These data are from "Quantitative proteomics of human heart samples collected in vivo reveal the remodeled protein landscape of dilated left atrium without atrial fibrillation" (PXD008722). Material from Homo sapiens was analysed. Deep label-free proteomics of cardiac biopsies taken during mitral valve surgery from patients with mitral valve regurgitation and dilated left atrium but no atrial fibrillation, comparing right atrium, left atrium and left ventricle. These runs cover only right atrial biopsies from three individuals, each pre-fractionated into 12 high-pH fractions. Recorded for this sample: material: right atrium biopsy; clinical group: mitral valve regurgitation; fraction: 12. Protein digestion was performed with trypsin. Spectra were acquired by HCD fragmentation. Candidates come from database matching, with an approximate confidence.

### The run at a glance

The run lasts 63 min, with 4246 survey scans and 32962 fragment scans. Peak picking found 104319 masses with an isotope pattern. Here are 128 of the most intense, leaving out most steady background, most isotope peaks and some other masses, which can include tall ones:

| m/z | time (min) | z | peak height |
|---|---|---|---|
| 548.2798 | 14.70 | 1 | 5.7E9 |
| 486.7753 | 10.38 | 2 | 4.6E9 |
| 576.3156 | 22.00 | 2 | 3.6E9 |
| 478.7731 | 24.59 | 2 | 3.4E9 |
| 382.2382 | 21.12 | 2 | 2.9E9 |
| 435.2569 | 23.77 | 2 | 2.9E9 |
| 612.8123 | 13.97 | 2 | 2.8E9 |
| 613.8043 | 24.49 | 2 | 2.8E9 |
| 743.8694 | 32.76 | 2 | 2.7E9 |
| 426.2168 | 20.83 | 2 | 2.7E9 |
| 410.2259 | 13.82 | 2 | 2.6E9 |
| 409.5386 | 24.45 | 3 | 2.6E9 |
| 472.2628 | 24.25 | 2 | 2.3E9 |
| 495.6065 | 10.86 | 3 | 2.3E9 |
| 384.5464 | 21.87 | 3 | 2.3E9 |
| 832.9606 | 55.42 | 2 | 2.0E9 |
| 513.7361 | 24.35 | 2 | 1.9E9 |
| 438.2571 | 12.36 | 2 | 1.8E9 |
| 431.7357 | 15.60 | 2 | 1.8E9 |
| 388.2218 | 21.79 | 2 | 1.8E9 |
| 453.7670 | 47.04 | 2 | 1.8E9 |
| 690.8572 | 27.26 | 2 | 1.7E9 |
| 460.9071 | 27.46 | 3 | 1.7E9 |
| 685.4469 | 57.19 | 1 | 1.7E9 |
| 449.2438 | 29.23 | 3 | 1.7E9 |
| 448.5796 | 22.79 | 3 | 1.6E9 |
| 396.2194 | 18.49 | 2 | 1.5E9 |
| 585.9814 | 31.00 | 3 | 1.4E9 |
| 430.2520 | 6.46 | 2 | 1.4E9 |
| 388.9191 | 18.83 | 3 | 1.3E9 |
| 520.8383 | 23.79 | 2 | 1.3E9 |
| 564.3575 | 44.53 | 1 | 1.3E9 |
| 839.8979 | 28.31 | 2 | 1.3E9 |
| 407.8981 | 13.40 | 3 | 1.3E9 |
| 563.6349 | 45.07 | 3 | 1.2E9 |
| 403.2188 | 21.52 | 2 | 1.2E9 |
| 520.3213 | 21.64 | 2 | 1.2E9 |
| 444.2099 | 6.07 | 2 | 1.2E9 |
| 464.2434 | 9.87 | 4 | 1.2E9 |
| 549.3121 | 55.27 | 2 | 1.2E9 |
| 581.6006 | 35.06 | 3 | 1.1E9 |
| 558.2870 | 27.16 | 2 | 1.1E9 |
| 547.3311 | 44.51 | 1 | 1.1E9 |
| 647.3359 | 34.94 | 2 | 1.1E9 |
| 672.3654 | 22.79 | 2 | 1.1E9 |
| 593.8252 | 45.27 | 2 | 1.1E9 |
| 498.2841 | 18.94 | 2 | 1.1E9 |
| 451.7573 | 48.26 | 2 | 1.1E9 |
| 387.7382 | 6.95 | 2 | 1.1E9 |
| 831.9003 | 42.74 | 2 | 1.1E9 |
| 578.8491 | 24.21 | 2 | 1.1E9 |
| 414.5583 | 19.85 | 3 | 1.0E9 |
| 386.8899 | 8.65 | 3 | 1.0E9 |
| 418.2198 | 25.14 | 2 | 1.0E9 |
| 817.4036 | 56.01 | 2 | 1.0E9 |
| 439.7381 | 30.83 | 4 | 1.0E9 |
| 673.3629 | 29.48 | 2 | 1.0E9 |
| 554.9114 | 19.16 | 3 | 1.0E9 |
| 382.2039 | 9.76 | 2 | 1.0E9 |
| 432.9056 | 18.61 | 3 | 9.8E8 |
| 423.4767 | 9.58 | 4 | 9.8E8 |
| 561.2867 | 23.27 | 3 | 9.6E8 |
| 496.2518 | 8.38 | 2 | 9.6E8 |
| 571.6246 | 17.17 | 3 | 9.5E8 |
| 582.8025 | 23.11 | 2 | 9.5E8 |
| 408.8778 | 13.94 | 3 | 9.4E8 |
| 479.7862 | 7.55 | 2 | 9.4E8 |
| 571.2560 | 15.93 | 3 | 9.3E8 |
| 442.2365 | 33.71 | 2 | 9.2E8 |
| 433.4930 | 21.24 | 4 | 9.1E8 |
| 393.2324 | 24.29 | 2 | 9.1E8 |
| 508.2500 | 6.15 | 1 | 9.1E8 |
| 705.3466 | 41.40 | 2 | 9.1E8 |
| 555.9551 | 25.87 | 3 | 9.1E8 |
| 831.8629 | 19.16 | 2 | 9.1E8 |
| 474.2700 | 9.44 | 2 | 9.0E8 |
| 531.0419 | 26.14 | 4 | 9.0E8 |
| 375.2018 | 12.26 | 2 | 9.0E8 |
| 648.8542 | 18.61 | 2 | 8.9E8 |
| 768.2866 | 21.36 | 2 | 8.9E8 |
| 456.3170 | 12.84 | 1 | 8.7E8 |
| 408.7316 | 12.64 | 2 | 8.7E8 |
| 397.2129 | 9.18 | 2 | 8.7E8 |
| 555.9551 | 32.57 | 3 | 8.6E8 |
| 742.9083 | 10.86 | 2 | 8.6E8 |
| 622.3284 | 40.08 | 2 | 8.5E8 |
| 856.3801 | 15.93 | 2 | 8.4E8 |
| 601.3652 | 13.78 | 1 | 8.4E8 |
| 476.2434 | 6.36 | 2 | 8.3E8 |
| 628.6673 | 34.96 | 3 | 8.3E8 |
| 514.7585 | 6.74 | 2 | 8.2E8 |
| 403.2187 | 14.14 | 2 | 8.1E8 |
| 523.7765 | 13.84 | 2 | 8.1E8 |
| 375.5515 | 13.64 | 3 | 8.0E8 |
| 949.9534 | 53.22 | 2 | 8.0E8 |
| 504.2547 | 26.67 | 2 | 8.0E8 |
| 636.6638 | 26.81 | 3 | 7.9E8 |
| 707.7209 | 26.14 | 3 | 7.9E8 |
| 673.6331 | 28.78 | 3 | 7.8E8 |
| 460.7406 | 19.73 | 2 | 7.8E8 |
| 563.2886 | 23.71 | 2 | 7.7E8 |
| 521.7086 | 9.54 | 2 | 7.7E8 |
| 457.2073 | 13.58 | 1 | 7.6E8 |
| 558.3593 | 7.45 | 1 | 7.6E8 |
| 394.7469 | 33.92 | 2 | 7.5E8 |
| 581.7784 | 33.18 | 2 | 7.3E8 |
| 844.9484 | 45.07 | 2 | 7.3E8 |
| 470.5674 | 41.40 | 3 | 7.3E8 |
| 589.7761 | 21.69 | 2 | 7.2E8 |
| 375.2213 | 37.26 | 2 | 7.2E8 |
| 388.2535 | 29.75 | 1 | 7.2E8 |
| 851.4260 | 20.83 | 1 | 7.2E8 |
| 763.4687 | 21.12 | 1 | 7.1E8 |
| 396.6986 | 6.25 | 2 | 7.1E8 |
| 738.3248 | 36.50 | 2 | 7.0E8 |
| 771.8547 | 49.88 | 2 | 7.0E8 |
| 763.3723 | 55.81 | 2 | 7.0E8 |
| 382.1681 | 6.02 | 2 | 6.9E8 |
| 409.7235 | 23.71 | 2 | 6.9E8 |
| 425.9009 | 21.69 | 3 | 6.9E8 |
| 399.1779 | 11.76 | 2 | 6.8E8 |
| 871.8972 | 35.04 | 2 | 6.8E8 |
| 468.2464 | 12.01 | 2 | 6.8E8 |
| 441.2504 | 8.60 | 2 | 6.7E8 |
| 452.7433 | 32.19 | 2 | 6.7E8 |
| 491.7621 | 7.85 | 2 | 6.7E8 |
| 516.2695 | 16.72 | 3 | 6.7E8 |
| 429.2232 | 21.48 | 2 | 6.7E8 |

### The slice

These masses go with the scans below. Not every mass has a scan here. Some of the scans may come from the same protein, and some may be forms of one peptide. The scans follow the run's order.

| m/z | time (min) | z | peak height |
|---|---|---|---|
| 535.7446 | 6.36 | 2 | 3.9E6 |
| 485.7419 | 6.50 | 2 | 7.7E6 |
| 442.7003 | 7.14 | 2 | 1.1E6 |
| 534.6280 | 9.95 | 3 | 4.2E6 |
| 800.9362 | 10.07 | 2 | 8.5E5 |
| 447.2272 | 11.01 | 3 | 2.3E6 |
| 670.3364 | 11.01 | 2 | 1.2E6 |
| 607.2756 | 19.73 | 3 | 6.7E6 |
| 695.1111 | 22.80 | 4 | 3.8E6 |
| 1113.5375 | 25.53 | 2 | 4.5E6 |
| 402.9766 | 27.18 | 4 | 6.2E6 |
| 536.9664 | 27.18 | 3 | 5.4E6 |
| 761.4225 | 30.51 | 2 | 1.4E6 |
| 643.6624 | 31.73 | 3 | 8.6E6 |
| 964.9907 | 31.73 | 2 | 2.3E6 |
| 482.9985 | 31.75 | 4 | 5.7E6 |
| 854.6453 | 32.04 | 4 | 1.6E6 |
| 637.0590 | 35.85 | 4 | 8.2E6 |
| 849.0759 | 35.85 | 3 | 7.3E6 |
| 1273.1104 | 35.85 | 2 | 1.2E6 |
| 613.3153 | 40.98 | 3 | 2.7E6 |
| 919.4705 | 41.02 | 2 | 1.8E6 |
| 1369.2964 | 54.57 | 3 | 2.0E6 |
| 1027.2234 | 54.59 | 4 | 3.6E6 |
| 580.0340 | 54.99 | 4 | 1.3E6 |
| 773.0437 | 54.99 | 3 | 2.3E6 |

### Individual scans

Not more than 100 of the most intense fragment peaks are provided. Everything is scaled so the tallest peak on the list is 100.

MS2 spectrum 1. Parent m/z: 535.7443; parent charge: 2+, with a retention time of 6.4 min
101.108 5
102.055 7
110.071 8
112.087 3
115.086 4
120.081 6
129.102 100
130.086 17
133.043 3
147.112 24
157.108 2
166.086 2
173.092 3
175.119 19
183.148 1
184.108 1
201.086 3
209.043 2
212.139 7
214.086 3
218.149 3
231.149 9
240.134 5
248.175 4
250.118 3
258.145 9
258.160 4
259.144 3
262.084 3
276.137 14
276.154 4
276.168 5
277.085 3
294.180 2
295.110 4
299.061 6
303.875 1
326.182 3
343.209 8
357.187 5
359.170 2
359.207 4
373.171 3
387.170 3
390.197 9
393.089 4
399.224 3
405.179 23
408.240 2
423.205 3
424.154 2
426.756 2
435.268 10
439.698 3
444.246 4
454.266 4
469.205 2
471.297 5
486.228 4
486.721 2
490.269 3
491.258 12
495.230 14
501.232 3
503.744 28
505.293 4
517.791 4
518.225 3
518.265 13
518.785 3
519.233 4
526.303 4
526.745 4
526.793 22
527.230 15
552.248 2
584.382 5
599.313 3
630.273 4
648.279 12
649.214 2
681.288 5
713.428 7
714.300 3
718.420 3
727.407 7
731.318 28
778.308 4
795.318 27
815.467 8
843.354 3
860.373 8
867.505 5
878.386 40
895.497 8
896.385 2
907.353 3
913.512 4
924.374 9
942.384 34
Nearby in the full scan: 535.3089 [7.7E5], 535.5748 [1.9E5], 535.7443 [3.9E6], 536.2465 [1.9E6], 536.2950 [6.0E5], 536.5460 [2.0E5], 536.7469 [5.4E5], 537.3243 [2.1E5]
Annotation: a(1) 101.108 | immonium E 102.055 | immonium F 120.081 | y(1)-H2O 129.102 | y(1)-NH3 130.086 | y(1) 147.112 | a(2) 248.175 | y(2)-H2O 258.145 | b(2)-H2O 258.160 | b(2)-NH3 259.144 | y(2) 276.154 | b(2) 276.168 | b(3)-CH4SO 359.207 | y(3)-NH3 373.171 | y(3) 390.197 | b(3) 423.205 | internal FM(ox)E 424.154 | y(4)-H2O 501.232 | precursor-CH4SO++ 503.744 | precursor-NH3++ 527.230 | b(4) 552.248 | y(5)-H2O 630.273 | y(5) 648.279 | b(5) 681.288 | y(6)-CH4SO 731.318 | b(6)-NH3 778.308 | y(6) 795.318 | b(7)-CH4SO 860.373 | y(7)-CH4SO 878.386 | a(7) 896.385 | b(7)-NH3 907.353 | b(7) 924.374 | y(7) 942.384
Assignment: KFM(ox)EENEK - 99%
Source protein: B-cell receptor-associated protein 29 (BCAP29, Q9UHQ4)

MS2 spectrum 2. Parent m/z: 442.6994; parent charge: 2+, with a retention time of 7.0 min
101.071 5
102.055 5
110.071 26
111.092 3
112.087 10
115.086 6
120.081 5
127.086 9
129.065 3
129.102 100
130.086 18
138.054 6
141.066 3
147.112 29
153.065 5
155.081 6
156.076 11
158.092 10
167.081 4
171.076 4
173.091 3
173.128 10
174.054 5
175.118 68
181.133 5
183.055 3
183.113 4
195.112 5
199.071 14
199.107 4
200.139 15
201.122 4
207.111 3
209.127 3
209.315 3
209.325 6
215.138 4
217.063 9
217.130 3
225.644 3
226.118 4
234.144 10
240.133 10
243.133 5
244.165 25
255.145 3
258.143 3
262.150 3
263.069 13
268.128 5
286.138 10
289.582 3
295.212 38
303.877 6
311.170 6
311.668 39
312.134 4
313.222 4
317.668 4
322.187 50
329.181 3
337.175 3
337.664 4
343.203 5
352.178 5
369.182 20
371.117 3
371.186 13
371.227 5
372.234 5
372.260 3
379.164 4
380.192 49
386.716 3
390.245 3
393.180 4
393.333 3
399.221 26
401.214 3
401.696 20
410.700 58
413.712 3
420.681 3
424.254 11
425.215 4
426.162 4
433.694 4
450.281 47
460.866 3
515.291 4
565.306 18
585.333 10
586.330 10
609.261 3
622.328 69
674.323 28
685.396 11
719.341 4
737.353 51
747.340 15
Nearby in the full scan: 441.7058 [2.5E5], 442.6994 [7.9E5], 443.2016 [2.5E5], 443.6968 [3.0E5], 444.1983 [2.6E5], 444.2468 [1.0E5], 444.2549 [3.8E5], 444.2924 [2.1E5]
Annotation: immonium R-NH3 112.087 | immonium F 120.081 | y(1)-NH3 158.092 | y(1) 175.118 | b(2)-CH4SO 199.071 | b(2) 263.069 | y(5)++ 311.668 | y(2) 322.187 | y(6)++ 369.182 | b(4)-CH4SO 371.117 | precursor-CH4SO++ 410.700 | precursor-H2O++ 433.694 | y(3) 450.281 | y(4) 565.306 | y(5) 622.328 | y(6)-H2O 719.341 | y(6) 737.353
Assignment: M(ox)N(deam)GDKFR - 99%
Source protein: Dolichyl-diphosphooligosaccharide--protein glycosyltransferase subunit MAGT1 (MAGT1, Q9H0U3) (or a close relative)

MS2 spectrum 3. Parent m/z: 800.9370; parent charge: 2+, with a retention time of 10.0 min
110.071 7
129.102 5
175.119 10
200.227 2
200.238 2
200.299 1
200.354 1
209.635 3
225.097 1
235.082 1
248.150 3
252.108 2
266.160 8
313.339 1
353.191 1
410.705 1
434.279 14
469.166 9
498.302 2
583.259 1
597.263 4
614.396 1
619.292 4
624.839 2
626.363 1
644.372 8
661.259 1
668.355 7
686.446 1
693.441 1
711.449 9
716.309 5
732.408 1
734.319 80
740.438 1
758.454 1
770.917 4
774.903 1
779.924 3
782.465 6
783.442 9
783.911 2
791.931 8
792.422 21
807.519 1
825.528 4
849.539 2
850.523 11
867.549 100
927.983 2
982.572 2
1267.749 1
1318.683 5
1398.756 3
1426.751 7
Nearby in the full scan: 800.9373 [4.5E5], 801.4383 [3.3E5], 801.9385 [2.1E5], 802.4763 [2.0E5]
Annotation: immonium H 110.071 | y(1) 175.119 | internal SH 225.097 | b(2)-H2O 248.150 | b(2) 266.160 | b(3) 353.191 | y(8)++ 434.279 | internal SHED 469.166 | y(5)-NH3 498.302 | y(6) 614.396 | b(5) 619.292 | y(11)++ 624.839 | y(12)++ 668.355 | b(6)-H2O 716.309 | y(13)++ 732.408 | b(6) 734.319 | precursor-H2O++ 791.931 | precursor-NH3++ 792.422 | y(8)-NH3 850.523 | y(8) 867.549 | y(9) 982.572 | y(12)-NH3 1318.683 | a(13) 1398.756 | b(13) 1426.751
Assignment: HKSHEDPRVVAAVR - 99%
Source protein: Protein NipSnap homolog 3B (NIPSNAP3B, Q9BS92) (or a close relative)

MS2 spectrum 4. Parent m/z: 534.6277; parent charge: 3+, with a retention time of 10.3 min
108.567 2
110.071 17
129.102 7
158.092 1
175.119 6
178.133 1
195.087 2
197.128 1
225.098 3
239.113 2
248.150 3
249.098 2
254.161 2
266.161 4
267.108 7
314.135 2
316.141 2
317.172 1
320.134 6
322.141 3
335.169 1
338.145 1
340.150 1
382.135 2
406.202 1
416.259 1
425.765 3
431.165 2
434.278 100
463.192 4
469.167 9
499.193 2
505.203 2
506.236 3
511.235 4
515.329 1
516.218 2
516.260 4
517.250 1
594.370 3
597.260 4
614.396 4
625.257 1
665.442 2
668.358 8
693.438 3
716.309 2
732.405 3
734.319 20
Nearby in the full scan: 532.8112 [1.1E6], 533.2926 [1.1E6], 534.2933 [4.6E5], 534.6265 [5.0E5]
Annotation: immonium H 110.071 | y(1)-NH3 158.092 | y(1) 175.119 | internal SH 225.098 | internal HE-CO 239.113 | b(2)-H2O 248.150 | internal HE-H2O 249.098 | internal PR 254.161 | b(2) 266.161 | internal HE 267.108 | internal HED 382.135 | y(4) 416.259 | y(8)-NH3++ 425.765 | y(8)++ 434.278 | internal SHED 469.167 | y(5) 515.329 | internal PRVVAA 594.370 | y(6) 614.396 | y(12)++ 668.358 | b(6)-H2O 716.309 | y(13)++ 732.405 | b(6) 734.319
Assignment: HKSHEDPRVVAAVR as its M+1 isotope - 99%
Source protein: Protein NipSnap homolog 3B (NIPSNAP3B, Q9BS92) (or a close relative)

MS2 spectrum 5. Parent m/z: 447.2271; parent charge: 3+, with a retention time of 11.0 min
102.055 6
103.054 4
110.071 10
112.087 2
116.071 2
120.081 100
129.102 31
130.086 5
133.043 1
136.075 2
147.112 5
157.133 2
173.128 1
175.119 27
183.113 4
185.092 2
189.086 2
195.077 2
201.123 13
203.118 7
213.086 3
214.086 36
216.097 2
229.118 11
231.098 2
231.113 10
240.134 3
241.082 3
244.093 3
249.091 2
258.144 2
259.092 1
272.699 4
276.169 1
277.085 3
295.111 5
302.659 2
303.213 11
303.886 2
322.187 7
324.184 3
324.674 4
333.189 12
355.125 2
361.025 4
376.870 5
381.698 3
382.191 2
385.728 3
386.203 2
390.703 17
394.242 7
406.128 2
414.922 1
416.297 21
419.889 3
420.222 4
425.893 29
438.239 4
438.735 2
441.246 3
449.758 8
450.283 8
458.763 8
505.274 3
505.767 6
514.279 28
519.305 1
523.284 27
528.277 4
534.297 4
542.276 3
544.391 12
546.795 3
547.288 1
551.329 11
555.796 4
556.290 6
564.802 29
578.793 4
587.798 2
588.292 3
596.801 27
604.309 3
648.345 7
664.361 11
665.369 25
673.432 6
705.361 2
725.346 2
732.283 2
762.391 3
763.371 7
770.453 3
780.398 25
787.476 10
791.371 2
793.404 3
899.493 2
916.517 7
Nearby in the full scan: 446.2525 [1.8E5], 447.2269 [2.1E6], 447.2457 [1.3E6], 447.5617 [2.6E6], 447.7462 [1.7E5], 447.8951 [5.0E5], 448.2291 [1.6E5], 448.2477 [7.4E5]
Annotation: immonium E 102.055 | immonium R-NH3 112.087 | immonium F 120.081 | y(1) 175.119 | internal EN-CO 216.097 | internal EE-CO 231.098 | b(2)-CH4SO 231.113 | internal EK-H2O 240.134 | internal EE-H2O 241.082 | internal EN 244.093 | internal M(ox)E-CO 249.091 | internal EK 258.144 | internal EE 259.092 | y(4)++ 272.699 | internal M(ox)E 277.085 | b(2) 295.111 | y(2) 303.213 | y(6)-NH3++ 385.728 | y(6)++ 394.242 | internal M(ox)EE 406.128 | y(3) 416.297 | precursor-CH4SO+++ 425.893 | y(7)-H2O++ 449.758 | y(7)++ 458.763 | y(8)-H2O++ 514.279 | y(8)++ 523.284 | y(4) 544.391 | y(9)-CH4SO++ 564.802 | y(9)-H2O++ 587.798 | y(9)-NH3++ 588.292 | y(9)++ 596.801 | y(5) 673.432 | b(6)-CH4SO 732.283 | y(6)-NH3 770.453 | y(6) 787.476 | y(7)-NH3 899.493 | y(7) 916.517
Assignment: FM(ox)EENEKLKR - 99%
Source protein: B-cell receptor-associated protein 29 (BCAP29, Q9UHQ4)

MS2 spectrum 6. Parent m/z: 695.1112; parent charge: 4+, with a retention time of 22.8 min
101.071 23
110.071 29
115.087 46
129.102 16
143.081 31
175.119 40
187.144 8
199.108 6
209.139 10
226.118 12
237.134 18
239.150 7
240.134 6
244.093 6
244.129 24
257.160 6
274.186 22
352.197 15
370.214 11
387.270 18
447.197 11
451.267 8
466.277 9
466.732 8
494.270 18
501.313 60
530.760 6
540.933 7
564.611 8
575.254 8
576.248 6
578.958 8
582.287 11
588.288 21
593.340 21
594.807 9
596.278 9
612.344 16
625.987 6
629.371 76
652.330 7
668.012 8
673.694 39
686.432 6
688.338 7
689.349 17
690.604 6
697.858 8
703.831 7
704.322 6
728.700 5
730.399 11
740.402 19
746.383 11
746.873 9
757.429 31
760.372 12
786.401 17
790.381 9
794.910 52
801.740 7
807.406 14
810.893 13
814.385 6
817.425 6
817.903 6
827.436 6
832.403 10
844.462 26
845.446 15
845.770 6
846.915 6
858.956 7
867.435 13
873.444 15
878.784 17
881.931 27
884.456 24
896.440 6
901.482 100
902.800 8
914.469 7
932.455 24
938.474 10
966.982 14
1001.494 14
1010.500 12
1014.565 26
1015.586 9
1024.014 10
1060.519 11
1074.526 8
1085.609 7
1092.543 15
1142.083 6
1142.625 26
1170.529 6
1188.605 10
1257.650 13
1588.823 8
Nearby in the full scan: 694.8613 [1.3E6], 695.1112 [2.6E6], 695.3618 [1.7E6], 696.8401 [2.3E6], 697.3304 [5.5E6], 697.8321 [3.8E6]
Annotation: none made
Assignment: not identified

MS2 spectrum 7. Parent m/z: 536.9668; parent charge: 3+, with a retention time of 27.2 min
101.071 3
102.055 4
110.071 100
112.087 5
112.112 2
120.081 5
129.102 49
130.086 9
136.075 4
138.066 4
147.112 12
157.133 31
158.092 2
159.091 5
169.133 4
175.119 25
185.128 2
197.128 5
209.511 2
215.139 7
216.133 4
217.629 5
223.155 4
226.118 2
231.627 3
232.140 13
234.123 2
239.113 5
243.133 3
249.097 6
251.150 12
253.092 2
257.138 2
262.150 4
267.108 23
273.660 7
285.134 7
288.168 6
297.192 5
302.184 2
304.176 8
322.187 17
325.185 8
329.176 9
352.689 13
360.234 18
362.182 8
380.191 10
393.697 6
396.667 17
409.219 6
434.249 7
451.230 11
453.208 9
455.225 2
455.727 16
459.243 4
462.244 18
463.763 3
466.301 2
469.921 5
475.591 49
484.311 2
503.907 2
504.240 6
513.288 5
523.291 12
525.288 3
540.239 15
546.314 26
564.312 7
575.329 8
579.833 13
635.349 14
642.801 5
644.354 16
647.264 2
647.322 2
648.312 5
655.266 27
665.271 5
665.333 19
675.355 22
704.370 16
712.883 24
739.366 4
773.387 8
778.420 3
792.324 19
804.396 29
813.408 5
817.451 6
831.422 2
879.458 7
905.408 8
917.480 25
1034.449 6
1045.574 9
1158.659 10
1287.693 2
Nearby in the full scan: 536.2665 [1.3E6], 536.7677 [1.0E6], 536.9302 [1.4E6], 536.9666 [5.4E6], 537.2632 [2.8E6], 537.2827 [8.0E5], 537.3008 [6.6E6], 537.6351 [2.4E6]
Annotation: immonium E 102.055 | immonium H 110.071 | immonium R-NH3 112.087 | a(2) 157.133 | y(1)-NH3 158.092 | immonium W 159.091 | y(1) 175.119 | b(2) 185.128 | internal EL-CO 215.139 | internal LH-CO 223.155 | b(4)++ 226.118 | y(2) 232.140 | internal HE-CO 239.113 | internal EL 243.133 | internal HE-H2O 249.097 | internal LH 251.150 | internal HE 267.108 | y(4)++ 273.660 | b(3)-H2O 304.176 | b(3) 322.187 | y(5)-H2O++ 329.176 | y(3) 360.234 | internal LHE-H2O 362.182 | internal LHE 380.191 | y(6)-H2O++ 393.697 | b(4) 451.230 | y(7)++ 459.243 | y(11)+++ 475.591 | internal ELKL 484.311 | y(12)+++ 513.288 | y(8)++ 523.291 | y(4) 546.314 | b(5) 564.312 | y(9)++ 579.833 | y(10)-H2O++ 635.349 | y(10)++ 644.354 | y(5) 675.355 | y(11)-NH3++ 704.370 | y(11)++ 712.883 | y(6) 804.396 | y(7) 917.480 | y(8) 1045.574 | y(9) 1158.659 | y(10) 1287.693
Assignment: ALHELKLEEWKGR - 99%
Source protein: Complex I assembly factor TIMMDC1, mitochondrial (TIMMDC1, Q9NPL8)
Further peaks fit a co-eluting peptide: SKLGESQTLQQFSR (3+), giving b(2) 216.133 | y(2) 262.150 | y(3) 409.219 | y(5) 665.333 | y(6) 778.420 | b(8) 831.422

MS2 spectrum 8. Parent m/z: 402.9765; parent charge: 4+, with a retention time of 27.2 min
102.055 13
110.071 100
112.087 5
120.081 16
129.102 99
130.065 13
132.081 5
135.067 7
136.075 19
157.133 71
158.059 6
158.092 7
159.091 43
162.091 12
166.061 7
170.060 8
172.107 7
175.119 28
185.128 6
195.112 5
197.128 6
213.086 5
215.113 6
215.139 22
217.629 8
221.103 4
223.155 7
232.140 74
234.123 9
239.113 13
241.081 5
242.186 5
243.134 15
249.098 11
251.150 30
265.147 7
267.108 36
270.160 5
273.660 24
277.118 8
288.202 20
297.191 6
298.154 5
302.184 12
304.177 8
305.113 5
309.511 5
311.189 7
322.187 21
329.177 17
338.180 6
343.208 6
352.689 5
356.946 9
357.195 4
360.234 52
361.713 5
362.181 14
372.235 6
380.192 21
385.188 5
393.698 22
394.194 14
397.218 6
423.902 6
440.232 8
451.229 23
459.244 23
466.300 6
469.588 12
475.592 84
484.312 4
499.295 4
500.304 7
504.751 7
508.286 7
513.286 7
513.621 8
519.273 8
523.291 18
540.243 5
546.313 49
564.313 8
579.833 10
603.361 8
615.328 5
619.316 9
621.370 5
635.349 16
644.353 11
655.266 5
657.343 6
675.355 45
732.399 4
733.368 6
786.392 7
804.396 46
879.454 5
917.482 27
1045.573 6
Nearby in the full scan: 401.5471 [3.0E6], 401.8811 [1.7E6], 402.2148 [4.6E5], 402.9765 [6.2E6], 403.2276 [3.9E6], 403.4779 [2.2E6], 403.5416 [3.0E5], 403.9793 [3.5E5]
Same neutral mass as scan 7, at another charge and at about the same time. Recurring here: scan 7's y(7), y(7)++, y(8), y(8)++, y(9)++, y(10)++, y(11)+++ and y(12)+++.
Annotation: immonium E 102.055 | immonium H 110.071 | immonium R-NH3 112.087 | a(2) 157.133 | y(1)-NH3 158.092 | immonium W 159.091 | y(3)-NH3++ 172.107 | y(1) 175.119 | b(2) 185.128 | y(2)-NH3 215.113 | internal EL-CO 215.139 | internal LH-CO 223.155 | y(2) 232.140 | internal HE-CO 239.113 | internal LK 242.186 | internal EL 243.134 | internal HE-H2O 249.098 | internal LH 251.150 | y(4)-NH3++ 265.147 | internal HE 267.108 | y(4)++ 273.660 | b(3)-H2O 304.177 | b(3) 322.187 | y(5)-H2O++ 329.177 | y(5)++ 338.180 | y(3)-NH3 343.208 | y(11)++++ 356.946 | y(11)++++ iso1 357.195 | y(3) 360.234 | internal LHE-H2O 362.181 | internal LHE 380.192 | y(6)-H2O++ 393.698 | b(4) 451.229 | y(7)++ 459.244 | y(11)+++ 475.592 | internal ELKL 484.312 | internal HELK 508.286 | y(12)+++ 513.286 | y(12)+++ iso1 513.621 | y(8)++ 523.291 | y(4) 546.313 | b(5) 564.313 | y(9)++ 579.833 | y(10)-H2O++ 635.349 | y(10)++ 644.353 | y(5)-H2O 657.343 | y(5) 675.355 | y(6)-H2O 786.392 | y(6) 804.396 | y(7) 917.482 | y(8) 1045.573
Assignment: ALHELKLEEWKGR - 99%
Source protein: Complex I assembly factor TIMMDC1, mitochondrial (TIMMDC1, Q9NPL8)

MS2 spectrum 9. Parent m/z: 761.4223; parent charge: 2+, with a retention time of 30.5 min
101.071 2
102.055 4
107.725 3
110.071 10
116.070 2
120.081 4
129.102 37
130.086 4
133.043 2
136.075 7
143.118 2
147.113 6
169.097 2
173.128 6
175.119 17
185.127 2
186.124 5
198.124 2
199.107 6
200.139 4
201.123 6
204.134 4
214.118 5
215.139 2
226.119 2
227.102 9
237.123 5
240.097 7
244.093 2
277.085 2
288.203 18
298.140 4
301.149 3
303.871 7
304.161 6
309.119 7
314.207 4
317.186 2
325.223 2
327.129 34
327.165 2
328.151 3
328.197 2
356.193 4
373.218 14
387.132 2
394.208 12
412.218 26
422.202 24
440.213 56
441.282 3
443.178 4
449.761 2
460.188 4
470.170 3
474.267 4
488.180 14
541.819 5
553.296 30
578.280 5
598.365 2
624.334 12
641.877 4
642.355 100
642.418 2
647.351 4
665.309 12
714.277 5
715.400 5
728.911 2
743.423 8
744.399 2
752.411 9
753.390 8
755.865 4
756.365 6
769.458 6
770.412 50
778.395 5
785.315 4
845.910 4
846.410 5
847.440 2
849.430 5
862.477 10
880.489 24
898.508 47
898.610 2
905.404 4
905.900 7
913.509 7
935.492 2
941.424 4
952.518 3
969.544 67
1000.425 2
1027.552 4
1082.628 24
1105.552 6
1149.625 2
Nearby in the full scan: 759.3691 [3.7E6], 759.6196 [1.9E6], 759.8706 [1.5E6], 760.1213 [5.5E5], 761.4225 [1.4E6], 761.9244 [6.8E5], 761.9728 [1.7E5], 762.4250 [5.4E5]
Annotation: immonium Q 101.071 | internal PA 169.097 | internal SL-CO 173.128 | y(1) 175.119 | internal LA 185.127 | internal QP-CO 198.124 | internal TP 199.107 | internal AK 200.139 | internal SL 201.123 | internal QP 226.119 | b(2) 240.097 | b(3)-H2O 309.119 | internal SLL 314.207 | b(3) 327.129 | internal AKQ 328.197 | y(3)-NH3 356.193 | y(3) 373.218 | a(4) 412.218 | b(4)-H2O 422.202 | b(4) 440.213 | internal LAKQ 441.282 | y(8)++ 449.761 | y(4) 474.267 | y(10)++ 541.819 | b(5) 553.296 | y(11)++ 598.365 | b(6) 624.334 | y(12)++ 641.877 | y(6) 642.355 | precursor-H2O++ 752.411 | y(7)-NH3 753.390 | y(7) 770.412 | b(8)-H2O 862.477 | b(8) 880.489 | y(8) 898.508 | y(9)-NH3 952.518 | y(9) 969.544 | y(10) 1082.628 | b(11) 1149.625
Assignment: (pyro)-QQSLLAKQPATPTR - 99%
Source protein: Cytoplasmic dynein 1 light intermediate chain 2 (DYNC1LI2, O43237)

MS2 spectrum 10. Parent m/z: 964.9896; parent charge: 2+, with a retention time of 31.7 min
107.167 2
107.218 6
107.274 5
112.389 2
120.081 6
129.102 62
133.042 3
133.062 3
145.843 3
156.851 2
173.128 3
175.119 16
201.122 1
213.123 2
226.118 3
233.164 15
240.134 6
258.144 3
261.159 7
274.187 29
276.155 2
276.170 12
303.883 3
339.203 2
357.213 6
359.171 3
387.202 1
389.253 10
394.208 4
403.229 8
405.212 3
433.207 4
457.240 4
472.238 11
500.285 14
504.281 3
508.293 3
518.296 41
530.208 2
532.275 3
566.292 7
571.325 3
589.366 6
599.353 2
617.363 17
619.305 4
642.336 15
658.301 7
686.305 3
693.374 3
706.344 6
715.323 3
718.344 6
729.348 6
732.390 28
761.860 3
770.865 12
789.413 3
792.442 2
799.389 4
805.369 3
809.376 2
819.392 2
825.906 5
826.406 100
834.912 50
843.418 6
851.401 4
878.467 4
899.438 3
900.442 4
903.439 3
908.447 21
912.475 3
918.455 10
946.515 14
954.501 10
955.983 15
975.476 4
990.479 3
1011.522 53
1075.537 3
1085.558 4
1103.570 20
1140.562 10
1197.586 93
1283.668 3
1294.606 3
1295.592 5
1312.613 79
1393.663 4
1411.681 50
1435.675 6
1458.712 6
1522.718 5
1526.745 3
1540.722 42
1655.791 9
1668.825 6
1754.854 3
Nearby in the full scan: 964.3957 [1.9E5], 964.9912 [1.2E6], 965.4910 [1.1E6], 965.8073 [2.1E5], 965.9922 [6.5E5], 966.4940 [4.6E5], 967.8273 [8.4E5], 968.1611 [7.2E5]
Annotation: immonium F 120.081 | y(1) 175.119 | a(2) 233.164 | internal KE-H2O 240.134 | internal KE 258.144 | b(2) 261.159 | y(2) 274.187 | internal FK 276.170 | internal KEV-H2O 339.203 | internal KEV 357.213 | internal FKE-H2O 387.202 | b(3) 389.253 | y(3) 403.229 | internal FKE 405.212 | internal KEVD 472.238 | b(4)-H2O 500.285 | internal FKEV 504.281 | b(4) 518.296 | y(4) 566.292 | a(5) 589.366 | b(5)-H2O 599.353 | b(5) 617.363 | y(12)++ 706.344 | y(5) 729.348 | b(6) 732.390 | y(13)-H2O++ 761.860 | y(13)++ 770.865 | b(7) 789.413 | y(6)-NH3 809.376 | b(14)-H2O++ 819.392 | y(14)-H2O++ 825.906 | y(6) 826.406 | y(14)++ 834.912 | y(15)-H2O++ 899.438 | b(8)-H2O 900.442 | y(15)++ 908.447 | b(8) 918.455 | y(7) 954.501 | precursor-H2O++ 955.983 | b(9) 975.476 | y(8) 1011.522 | b(10)-H2O 1085.558 | b(10) 1103.570 | y(9) 1140.562 | y(10) 1197.586 | y(11)-H2O 1294.606 | y(11)-NH3 1295.592 | y(11) 1312.613 | y(12)-H2O 1393.663 | y(12) 1411.681 | y(13)-H2O 1522.718 | b(13) 1526.745 | y(13) 1540.722 | b(14) 1655.791 | y(14) 1668.825 | b(15) 1754.854
Assignment: LFKEVDGEGKPYYEVR - 99%
Source protein: Dipeptidyl peptidase 3 (DPP3, Q9NY33)

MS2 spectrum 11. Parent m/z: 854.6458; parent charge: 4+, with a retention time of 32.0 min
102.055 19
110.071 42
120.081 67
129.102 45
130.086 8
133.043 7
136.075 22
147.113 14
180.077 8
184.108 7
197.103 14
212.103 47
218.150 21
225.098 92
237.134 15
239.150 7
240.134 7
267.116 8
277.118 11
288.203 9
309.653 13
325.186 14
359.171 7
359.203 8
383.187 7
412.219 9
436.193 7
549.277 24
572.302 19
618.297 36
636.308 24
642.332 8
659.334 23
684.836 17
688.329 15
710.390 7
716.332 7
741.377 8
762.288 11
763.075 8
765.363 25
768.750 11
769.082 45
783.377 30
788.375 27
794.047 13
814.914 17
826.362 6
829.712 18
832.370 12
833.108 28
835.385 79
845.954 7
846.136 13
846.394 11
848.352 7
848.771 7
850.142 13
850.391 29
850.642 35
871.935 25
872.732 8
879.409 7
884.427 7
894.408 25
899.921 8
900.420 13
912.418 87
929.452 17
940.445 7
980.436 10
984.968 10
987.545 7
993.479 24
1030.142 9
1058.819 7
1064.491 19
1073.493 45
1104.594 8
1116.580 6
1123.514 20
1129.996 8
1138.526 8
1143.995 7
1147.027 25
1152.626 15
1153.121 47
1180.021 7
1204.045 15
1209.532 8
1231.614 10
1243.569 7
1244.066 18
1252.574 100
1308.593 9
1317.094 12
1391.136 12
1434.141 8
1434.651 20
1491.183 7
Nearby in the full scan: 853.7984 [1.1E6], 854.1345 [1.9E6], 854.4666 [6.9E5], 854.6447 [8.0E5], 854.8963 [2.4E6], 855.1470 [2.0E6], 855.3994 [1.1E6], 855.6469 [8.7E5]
Annotation: immonium E 102.055 | immonium H 110.071 | immonium F 120.081 | y(1)-H2O 129.102 | y(1)-NH3 130.086 | immonium C(cam) 133.043 | y(1) 147.113 | internal PN-CO 184.108 | a(2) 197.103 | internal PN 212.103 | y(2) 218.150 | b(2) 225.098 | internal FE 277.118 | b(6)-H2O++ 309.653 | internal PNL 325.186 | internal PNF 359.171 | b(7)-H2O++ 383.187 | internal SPNL 412.219 | b(4) 436.193 | b(5) 549.277 | y(5) 572.302 | b(6)-H2O 618.297 | b(6) 636.308 | y(6) 659.334 | internal PNLSFE 688.329 | internal PNFC(cam)QD 762.288 | b(7)-H2O 765.363 | b(7) 783.377 | y(7) 788.375 | y(15)++ 814.914 | y(22)+++ 835.385 | precursor-H2O++++ 850.142 | precursor-NH3++++ 850.391 | precursor-NH3++++ iso1 850.642 | y(16)++ 871.935 | a(8) 884.427 | b(8)-H2O 894.408 | b(8) 912.418 | y(17)++ 929.452 | y(18)-NH3++ 984.968 | y(18)++ 993.479 | y(28)+++ 1064.491 | y(19)++ 1073.493 | b(10) 1123.514 | y(20)++ 1147.027 | y(21)++ 1204.045 | y(22)-H2O++ 1243.569 | y(22)-NH3++ 1244.066 | y(22)++ 1252.574 | y(23)-NH3++ 1308.593 | y(23)++ 1317.094 | y(25)++ 1434.141 | y(25)++ iso1 1434.651
Assignment: HSPNLSFEPNFC(cam)QDNPRSPTSSKESPQEAK - 99%
Source protein: Myopalladin (MYPN, Q86TC9)

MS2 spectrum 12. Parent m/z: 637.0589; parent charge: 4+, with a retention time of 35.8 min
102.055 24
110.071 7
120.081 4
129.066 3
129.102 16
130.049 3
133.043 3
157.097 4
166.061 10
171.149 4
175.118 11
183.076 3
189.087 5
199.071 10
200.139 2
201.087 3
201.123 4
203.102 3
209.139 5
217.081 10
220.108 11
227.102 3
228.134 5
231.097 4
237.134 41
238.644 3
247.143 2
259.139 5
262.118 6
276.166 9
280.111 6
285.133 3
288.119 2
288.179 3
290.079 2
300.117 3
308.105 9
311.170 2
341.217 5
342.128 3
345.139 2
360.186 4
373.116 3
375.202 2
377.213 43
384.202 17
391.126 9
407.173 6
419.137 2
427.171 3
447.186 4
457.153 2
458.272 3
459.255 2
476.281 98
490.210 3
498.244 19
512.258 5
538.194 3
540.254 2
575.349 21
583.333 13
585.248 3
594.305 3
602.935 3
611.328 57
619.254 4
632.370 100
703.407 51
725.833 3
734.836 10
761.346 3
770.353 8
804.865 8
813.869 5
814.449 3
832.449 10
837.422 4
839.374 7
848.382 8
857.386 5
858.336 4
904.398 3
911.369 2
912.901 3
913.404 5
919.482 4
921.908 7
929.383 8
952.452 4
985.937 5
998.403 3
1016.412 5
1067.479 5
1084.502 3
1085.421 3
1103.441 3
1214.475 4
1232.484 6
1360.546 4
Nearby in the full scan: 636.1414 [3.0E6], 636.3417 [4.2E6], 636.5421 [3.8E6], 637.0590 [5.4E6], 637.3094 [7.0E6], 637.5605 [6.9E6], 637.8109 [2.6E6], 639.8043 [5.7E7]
Annotation: immonium E 102.055 | immonium H 110.071 | immonium F 120.081 | internal AG 129.066 | internal GV-CO 129.102 | internal GV 157.097 | y(1) 175.118 | internal EA-H2O 183.076 | internal SE-CO 189.087 | internal SE-H2O 199.071 | internal NL-CO 200.139 | internal EA 201.087 | internal VT 201.123 | internal TT 203.102 | a(2) 209.139 | internal SE 217.081 | internal PE 227.102 | internal NL 228.134 | b(2) 237.134 | y(4)++ 238.644 | y(2)-NH3 259.139 | internal FN 262.118 | y(2) 276.166 | internal HF 285.133 | internal SEA 288.119 | y(5)++ 288.179 | internal PED 342.128 | internal GSEA 345.139 | y(3)-NH3 360.186 | internal FNL 375.202 | y(3) 377.213 | b(3) 384.202 | internal PEDD 457.153 | y(4)-H2O 458.272 | y(4)-NH3 459.255 | y(4) 476.281 | b(4) 498.244 | internal HFNL 512.258 | y(5) 575.349 | a(5) 583.333 | internal PEDDK 585.248 | b(5)-NH3 594.305 | b(5) 611.328 | y(6) 632.370 | y(7) 703.407 | b(13)-H2O++ 725.833 | b(13)++ 734.836 | b(14)-H2O++ 761.346 | b(14)++ 770.353 | b(15)-H2O++ 804.865 | b(15)++ 813.869 | y(8) 832.449 | b(7) 837.422 | b(16)-H2O++ 848.382 | b(16)++ 857.386 | b(17)-H2O++ 912.901 | b(17)-H2O++ iso1 913.404 | y(9) 919.482 | b(17)++ 921.908 | b(8) 952.452 | b(19)++ 985.937 | b(9) 1067.479
Assignment: VHFNLPEDDKGSEASSEAGVVTTR - 99%
Source protein: Myopalladin (MYPN, Q86TC9)

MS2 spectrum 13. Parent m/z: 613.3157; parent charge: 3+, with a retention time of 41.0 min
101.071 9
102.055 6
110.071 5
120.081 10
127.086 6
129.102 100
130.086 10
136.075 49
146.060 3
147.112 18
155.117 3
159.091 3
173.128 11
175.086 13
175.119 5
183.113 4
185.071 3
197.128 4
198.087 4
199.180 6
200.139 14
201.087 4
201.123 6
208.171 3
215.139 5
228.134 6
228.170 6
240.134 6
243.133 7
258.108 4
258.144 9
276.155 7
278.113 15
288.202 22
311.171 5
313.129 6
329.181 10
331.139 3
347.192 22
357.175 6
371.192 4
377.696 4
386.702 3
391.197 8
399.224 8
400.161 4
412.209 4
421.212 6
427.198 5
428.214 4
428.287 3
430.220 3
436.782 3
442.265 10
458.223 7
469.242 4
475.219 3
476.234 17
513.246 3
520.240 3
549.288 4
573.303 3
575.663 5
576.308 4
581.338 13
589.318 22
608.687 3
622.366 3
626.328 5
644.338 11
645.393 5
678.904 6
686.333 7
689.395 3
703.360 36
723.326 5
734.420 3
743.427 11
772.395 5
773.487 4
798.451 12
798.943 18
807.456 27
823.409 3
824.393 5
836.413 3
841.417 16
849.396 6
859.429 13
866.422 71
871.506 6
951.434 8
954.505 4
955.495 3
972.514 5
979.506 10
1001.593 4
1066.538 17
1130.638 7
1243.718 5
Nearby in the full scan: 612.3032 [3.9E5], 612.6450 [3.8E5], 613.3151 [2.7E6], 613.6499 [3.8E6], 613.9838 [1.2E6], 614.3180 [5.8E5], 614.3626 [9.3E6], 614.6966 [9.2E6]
Annotation: immonium Q 101.071 | immonium E 102.055 | y(1)-H2O 129.102 | y(1)-NH3 130.086 | immonium Y 136.075 | y(1) 147.112 | immonium W 159.091 | internal SI-CO 173.128 | b(2)-NH3 183.113 | b(2) 200.139 | internal EA 201.087 | internal SI 201.123 | internal EL-CO 215.139 | internal NL 228.134 | internal EL 243.133 | y(2)-H2O 258.144 | y(2) 276.155 | internal YN 278.113 | b(3)-H2O 311.171 | b(3) 329.181 | internal W(ox)Q 331.139 | y(3) 347.192 | internal NLE 357.175 | b(6)-H2O++ 377.696 | b(6)++ 386.702 | internal IYN 391.197 | b(7)-H2O++ 421.212 | internal NLEA 428.214 | b(7)++ 430.220 | b(4) 442.265 | y(4)-H2O 458.223 | y(4) 476.234 | internal YNLE 520.240 | internal KELW(ox) 573.303 | y(5) 589.318 | b(5)-H2O 626.328 | b(5) 644.338 | y(6)-NH3 686.333 | y(6) 703.360 | b(6) 772.395 | b(7)-H2O 841.417 | y(7)-NH3 849.396 | b(7) 859.429 | y(7) 866.422 | b(8)-H2O 954.505 | b(8) 972.514 | y(8) 979.506 | y(9) 1066.538
Assignment: AKELW(ox)QSIYNLEAEK - 90%
Source protein: Troponin T, cardiac muscle (TNNT2, P45379)

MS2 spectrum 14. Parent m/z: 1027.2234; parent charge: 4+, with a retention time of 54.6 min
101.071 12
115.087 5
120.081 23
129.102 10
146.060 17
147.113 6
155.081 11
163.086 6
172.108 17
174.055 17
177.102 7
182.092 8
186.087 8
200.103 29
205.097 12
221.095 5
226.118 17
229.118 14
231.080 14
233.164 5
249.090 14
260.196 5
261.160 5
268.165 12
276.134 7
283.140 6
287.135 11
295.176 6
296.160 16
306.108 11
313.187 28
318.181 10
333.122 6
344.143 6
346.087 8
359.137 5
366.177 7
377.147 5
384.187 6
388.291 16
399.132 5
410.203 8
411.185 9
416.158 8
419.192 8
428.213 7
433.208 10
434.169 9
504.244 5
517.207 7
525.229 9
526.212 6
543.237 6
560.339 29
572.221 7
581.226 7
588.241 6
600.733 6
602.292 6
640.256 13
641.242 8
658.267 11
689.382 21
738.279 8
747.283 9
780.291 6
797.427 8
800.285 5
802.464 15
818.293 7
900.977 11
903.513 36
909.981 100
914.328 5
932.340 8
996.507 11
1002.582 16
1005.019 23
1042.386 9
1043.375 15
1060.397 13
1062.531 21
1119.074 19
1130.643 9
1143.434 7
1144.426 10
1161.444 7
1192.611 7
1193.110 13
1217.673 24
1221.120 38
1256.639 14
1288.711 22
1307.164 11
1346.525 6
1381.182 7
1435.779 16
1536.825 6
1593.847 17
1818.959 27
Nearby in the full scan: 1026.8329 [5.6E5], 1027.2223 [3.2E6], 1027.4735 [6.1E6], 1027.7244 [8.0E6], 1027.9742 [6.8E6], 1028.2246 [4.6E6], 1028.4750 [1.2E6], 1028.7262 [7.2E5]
Annotation: a(1) 101.071 | immonium F 120.081 | y(1)-H2O 129.102 | y(1) 147.113 | a(2) 172.108 | internal GF-CO 177.102 | b(2)-H2O 182.092 | internal GQ 186.087 | b(2) 200.103 | internal GF 205.097 | internal M(ox)T-CO 221.095 | internal PQ 226.118 | internal ID 229.118 | internal M(ox)T-H2O 231.080 | internal FL-CO 233.164 | internal M(ox)T 249.090 | y(2) 260.196 | internal FL 261.160 | internal AGF 276.134 | internal PQG 283.140 | internal QTG 287.135 | b(3)-H2O 295.176 | b(3)-NH3 296.160 | internal DW(kyn) 306.108 | b(3) 313.187 | internal GFL 318.181 | internal GQM(ox) 333.122 | internal IDD 344.143 | internal DDD 346.087 | internal QM(ox)T-H2O 359.137 | internal QM(ox)T 377.147 | internal PQGT 384.187 | y(3) 388.291 | b(4)-H2O 410.203 | b(4)-NH3 411.185 | internal LDW(kyn) 419.192 | b(4) 428.213 | internal GFLD 433.208 | internal TGQM(ox) 434.169 | b(5)-H2O 525.229 | b(5)-NH3 526.212 | b(5) 543.237 | y(5) 560.339 | internal PQGTFA 602.292 | b(6)-H2O 640.256 | b(6)-NH3 641.242 | b(6) 658.267 | y(6) 689.382 | y(15)++ 797.427 | b(7)-H2O 800.285 | y(7) 802.464 | b(7) 818.293 | y(17)-H2O++ 900.977 | y(8) 903.513 | y(17)++ 909.981 | b(8)-H2O 914.328 | b(8) 932.340 | y(18)-NH3++ 996.507 | y(9) 1002.582 | y(18)++ 1005.019 | b(9)-H2O 1042.386 | b(9)-NH3 1043.375 | b(9) 1060.397 | y(19)++ 1062.531 | y(20)++ 1119.074 | y(10) 1130.643 | b(10)-H2O 1143.434 | b(10)-NH3 1144.426 | b(10) 1161.444 | y(21)++ 1192.611 | y(21)++ iso1 1193.110 | y(11) 1217.673 | y(22)++ 1221.120 | y(23)++ 1256.639 | y(12) 1288.711 | y(24)++ 1307.164 | b(12) 1346.525 | y(13) 1435.779 | y(14) 1536.825 | y(15) 1593.847 | y(17) 1818.959
Assignment: QAIDDDC(cam)NQTGQM(ox)TAGFLDW(kyn)PQGTFASQVTLEGDKLK - 90%
Source protein: Electron transfer flavoprotein subunit beta (ETFB, P38117)

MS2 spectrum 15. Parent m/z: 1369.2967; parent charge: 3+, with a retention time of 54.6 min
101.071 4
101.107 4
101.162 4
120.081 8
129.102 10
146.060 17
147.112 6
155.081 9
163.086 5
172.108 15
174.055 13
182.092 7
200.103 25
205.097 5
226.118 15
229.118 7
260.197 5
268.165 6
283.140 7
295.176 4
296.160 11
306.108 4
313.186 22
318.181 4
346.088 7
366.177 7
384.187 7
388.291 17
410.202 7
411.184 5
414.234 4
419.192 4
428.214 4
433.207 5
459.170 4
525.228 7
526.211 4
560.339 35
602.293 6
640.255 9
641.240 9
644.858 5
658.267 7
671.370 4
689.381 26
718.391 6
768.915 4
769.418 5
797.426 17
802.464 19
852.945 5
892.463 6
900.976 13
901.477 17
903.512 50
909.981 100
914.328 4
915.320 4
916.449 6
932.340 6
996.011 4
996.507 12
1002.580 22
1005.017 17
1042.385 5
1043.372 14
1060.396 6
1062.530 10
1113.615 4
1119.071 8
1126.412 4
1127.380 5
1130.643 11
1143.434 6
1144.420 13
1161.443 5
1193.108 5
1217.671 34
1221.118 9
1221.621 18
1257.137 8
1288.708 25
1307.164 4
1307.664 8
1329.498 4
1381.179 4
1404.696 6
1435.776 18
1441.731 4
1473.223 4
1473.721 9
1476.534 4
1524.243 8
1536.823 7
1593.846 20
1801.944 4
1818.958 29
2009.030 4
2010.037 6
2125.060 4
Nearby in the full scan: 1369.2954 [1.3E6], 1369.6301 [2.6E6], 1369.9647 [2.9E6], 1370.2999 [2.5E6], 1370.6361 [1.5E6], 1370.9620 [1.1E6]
The same neutral mass as scan 14, in a different charge state and at about the same time. The peaks in common include that scan's y(15)++, y(17), y(17)++, y(18)++, y(19)++, y(20)++, y(22)++ and y(24)++.
Annotation: a(1) 101.071 | immonium K 101.107 | immonium F 120.081 | y(1)-H2O 129.102 | y(1) 147.112 | a(2) 172.108 | b(2)-H2O 182.092 | b(2) 200.103 | internal GF 205.097 | internal PQ 226.118 | internal ID 229.118 | y(2) 260.197 | internal PQG 283.140 | b(3)-H2O 295.176 | b(3)-NH3 296.160 | internal DW(kyn) 306.108 | b(3) 313.186 | internal GFL 318.181 | internal DDD 346.088 | internal PQGT 384.187 | y(3) 388.291 | b(4)-H2O 410.202 | b(4)-NH3 411.184 | internal GDKL 414.234 | internal LDW(kyn) 419.192 | b(4) 428.214 | internal GFLD 433.207 | internal IDDD 459.170 | b(5)-H2O 525.228 | b(5)-NH3 526.211 | y(5) 560.339 | internal PQGTFA 602.293 | b(6)-H2O 640.255 | b(6)-NH3 641.240 | y(12)++ 644.858 | b(6) 658.267 | y(6)-H2O 671.370 | y(6) 689.381 | y(13)++ 718.391 | y(14)++ 768.915 | y(14)++ iso1 769.418 | y(15)++ 797.426 | y(7) 802.464 | y(16)-NH3++ 852.945 | y(17)-H2O++ 900.976 | y(17)-H2O++ iso1 901.477 | y(8) 903.512 | y(17)++ 909.981 | b(8)-H2O 914.328 | b(8)-NH3 915.320 | b(8) 932.340 | y(18)-H2O++ 996.011 | y(18)-NH3++ 996.507 | y(9) 1002.580 | y(18)++ 1005.017 | b(9)-H2O 1042.385 | b(9)-NH3 1043.372 | b(9) 1060.396 | y(19)++ 1062.530 | y(10)-NH3 1113.615 | y(20)++ 1119.071 | y(10) 1130.643 | b(10)-H2O 1143.434 | b(10)-NH3 1144.420 | b(10) 1161.443 | y(11) 1217.671 | y(22)++ 1221.118 | y(22)++ iso1 1221.621 | y(12) 1288.708 | y(24)++ 1307.164 | y(24)++ iso1 1307.664 | b(12)-NH3 1329.498 | y(13) 1435.776 | y(27)++ 1473.223 | y(27)++ iso1 1473.721 | b(13)-NH3 1476.534 | y(14) 1536.823 | y(15) 1593.846 | y(17)-NH3 1801.944 | y(17) 1818.958 | y(18) 2009.030 | y(18) iso1 2010.037
Assignment: QAIDDDC(cam)NQTGQM(ox)TAGFLDW(kyn)PQGTFASQVTLEGDKLK - 90%
Source protein: Electron transfer flavoprotein subunit beta (ETFB, P38117)

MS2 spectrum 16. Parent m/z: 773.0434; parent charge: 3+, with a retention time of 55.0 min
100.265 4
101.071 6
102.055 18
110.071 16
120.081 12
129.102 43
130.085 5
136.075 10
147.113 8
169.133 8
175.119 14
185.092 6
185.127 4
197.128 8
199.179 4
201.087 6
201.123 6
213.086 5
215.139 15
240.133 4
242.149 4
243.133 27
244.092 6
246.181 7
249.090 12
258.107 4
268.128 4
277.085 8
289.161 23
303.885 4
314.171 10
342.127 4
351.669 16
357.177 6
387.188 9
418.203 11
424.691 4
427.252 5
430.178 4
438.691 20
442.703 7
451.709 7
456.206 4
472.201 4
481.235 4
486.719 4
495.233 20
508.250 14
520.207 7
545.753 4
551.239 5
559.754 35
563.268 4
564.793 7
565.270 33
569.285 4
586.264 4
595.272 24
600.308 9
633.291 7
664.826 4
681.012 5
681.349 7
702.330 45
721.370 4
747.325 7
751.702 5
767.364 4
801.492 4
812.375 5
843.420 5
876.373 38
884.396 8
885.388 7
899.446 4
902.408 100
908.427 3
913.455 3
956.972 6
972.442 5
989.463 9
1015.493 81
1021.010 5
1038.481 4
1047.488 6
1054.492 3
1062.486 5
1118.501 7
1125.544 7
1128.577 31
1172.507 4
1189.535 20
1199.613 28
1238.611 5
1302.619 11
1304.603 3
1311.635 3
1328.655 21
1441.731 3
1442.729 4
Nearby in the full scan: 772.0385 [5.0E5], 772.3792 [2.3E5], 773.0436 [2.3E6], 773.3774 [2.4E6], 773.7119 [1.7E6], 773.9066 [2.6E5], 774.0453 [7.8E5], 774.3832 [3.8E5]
Annotation: immonium E 102.055 | immonium H 110.071 | immonium F 120.081 | y(1) 175.119 | internal AL 185.127 | internal Q(deam)A 201.087 | b(2)-CH4SO 213.086 | internal EL-CO 215.139 | internal EL 243.133 | internal NE 244.092 | a(2) 249.090 | b(2) 277.085 | y(2) 289.161 | internal LQ(deam)A 314.171 | y(5)++ 351.669 | internal LNE 357.177 | y(6)++ 387.188 | y(3) 418.203 | internal LQ(deam)AL 427.252 | b(7)-NH3++ 430.178 | b(7)++ 438.691 | y(7)-H2O++ 442.703 | y(7)++ 451.709 | b(4)-CH4SO 456.206 | internal DLNE 472.201 | b(8)-NH3++ 486.719 | b(8)++ 495.233 | y(8)++ 508.250 | b(4) 520.207 | b(9)-NH3++ 551.239 | b(9)++ 559.754 | y(9)++ 564.793 | y(4) 565.270 | b(10)-H2O++ 586.264 | b(10)++ 595.272 | y(10)++ 600.308 | b(5) 633.291 | y(11)++ 664.826 | y(17)+++ 681.012 | y(17)+++ iso1 681.349 | y(5) 702.330 | y(12)++ 721.370 | b(6) 747.325 | precursor-CH4SO+++ 751.702 | precursor-NH3+++ 767.364 | b(7)-CH4SO 812.375 | b(7) 876.373 | y(7)-H2O 884.396 | y(7)-NH3 885.388 | y(7) 902.408 | y(16)++ 956.972 | b(8) 989.463 | y(8) 1015.493 | y(17)++ 1021.010 | b(9) 1118.501 | b(10)-CH4SO 1125.544 | y(9) 1128.577 | b(10)-NH3 1172.507 | b(10) 1189.535 | y(10) 1199.613 | b(11) 1302.619 | y(11)-NH3 1311.635 | y(11) 1328.655 | y(12) 1441.731 | y(12) iso1 1442.729
Assignment: M(ox)EKDLNELQ(deam)ALIEAHFENR - 99%
Source protein: Troponin T, cardiac muscle (TNNT2, P45379)

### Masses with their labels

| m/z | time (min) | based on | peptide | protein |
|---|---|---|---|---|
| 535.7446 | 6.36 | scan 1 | KFM(ox)EENEK | BCAP29 |
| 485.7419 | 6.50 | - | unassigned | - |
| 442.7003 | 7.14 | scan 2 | M(ox)N(deam)GDKFR | MAGT1 (or a close relative) |
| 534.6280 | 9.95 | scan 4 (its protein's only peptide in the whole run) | HKSHEDPRVVAAVR as its M+1 isotope | NIPSNAP3B (or a close relative) (rests on one peptide) |
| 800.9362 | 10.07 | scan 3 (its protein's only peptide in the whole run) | HKSHEDPRVVAAVR | NIPSNAP3B (or a close relative) (rests on one peptide) |
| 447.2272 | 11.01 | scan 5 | FM(ox)EENEKLKR | BCAP29 |
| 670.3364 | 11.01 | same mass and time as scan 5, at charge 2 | FM(ox)EENEKLKR | BCAP29 |
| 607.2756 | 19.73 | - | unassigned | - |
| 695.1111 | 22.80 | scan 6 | unassigned | - |
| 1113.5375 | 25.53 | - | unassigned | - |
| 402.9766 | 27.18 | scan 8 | ALHELKLEEWKGR | TIMMDC1 |
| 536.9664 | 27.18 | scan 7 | ALHELKLEEWKGR | TIMMDC1 |
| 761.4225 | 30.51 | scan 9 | (pyro)-QQSLLAKQPATPTR | DYNC1LI2 |
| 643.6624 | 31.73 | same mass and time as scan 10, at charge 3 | LFKEVDGEGKPYYEVR | DPP3 |
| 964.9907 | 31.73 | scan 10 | LFKEVDGEGKPYYEVR | DPP3 |
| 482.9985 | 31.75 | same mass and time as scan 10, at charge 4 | LFKEVDGEGKPYYEVR | DPP3 |
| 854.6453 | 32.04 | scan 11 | HSPNLSFEPNFC(cam)QDNPRSPTSSKESPQEAK | MYPN |
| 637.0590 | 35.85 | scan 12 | VHFNLPEDDKGSEASSEAGVVTTR | MYPN |
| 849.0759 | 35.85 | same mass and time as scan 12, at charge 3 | VHFNLPEDDKGSEASSEAGVVTTR | MYPN |
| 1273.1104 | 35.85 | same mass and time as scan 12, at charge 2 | VHFNLPEDDKGSEASSEAGVVTTR | MYPN |
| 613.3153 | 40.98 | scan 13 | AKELW(ox)QSIYNLEAEK | TNNT2 |
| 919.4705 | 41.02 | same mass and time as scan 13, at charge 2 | AKELW(ox)QSIYNLEAEK | TNNT2 |
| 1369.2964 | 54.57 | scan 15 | QAIDDDC(cam)NQTGQM(ox)TAGFLDW(kyn)PQGTFASQVTLEGDKLK | ETFB |
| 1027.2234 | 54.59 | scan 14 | QAIDDDC(cam)NQTGQM(ox)TAGFLDW(kyn)PQGTFASQVTLEGDKLK | ETFB |
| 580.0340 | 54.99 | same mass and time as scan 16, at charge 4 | M(ox)EKDLNELQ(deam)ALIEAHFENR | TNNT2 |
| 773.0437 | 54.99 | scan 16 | M(ox)EKDLNELQ(deam)ALIEAHFENR | TNNT2 |

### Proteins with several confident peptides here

- Scans 1 and 5: 2 peptides of B-cell receptor-associated protein 29 (BCAP29, Q9UHQ4). These scans cover residues 150-160 of its 241 residues.
- Scans 11 and 12: 2 peptides of Myopalladin (MYPN, Q86TC9). These scans cover residues 107-136 and 598-621 of its 1320 residues.
- Scans 13 and 16: 2 peptides of Troponin T, cardiac muscle (TNNT2, P45379). These scans cover residues 105-123 and 243-257 of its 298 residues.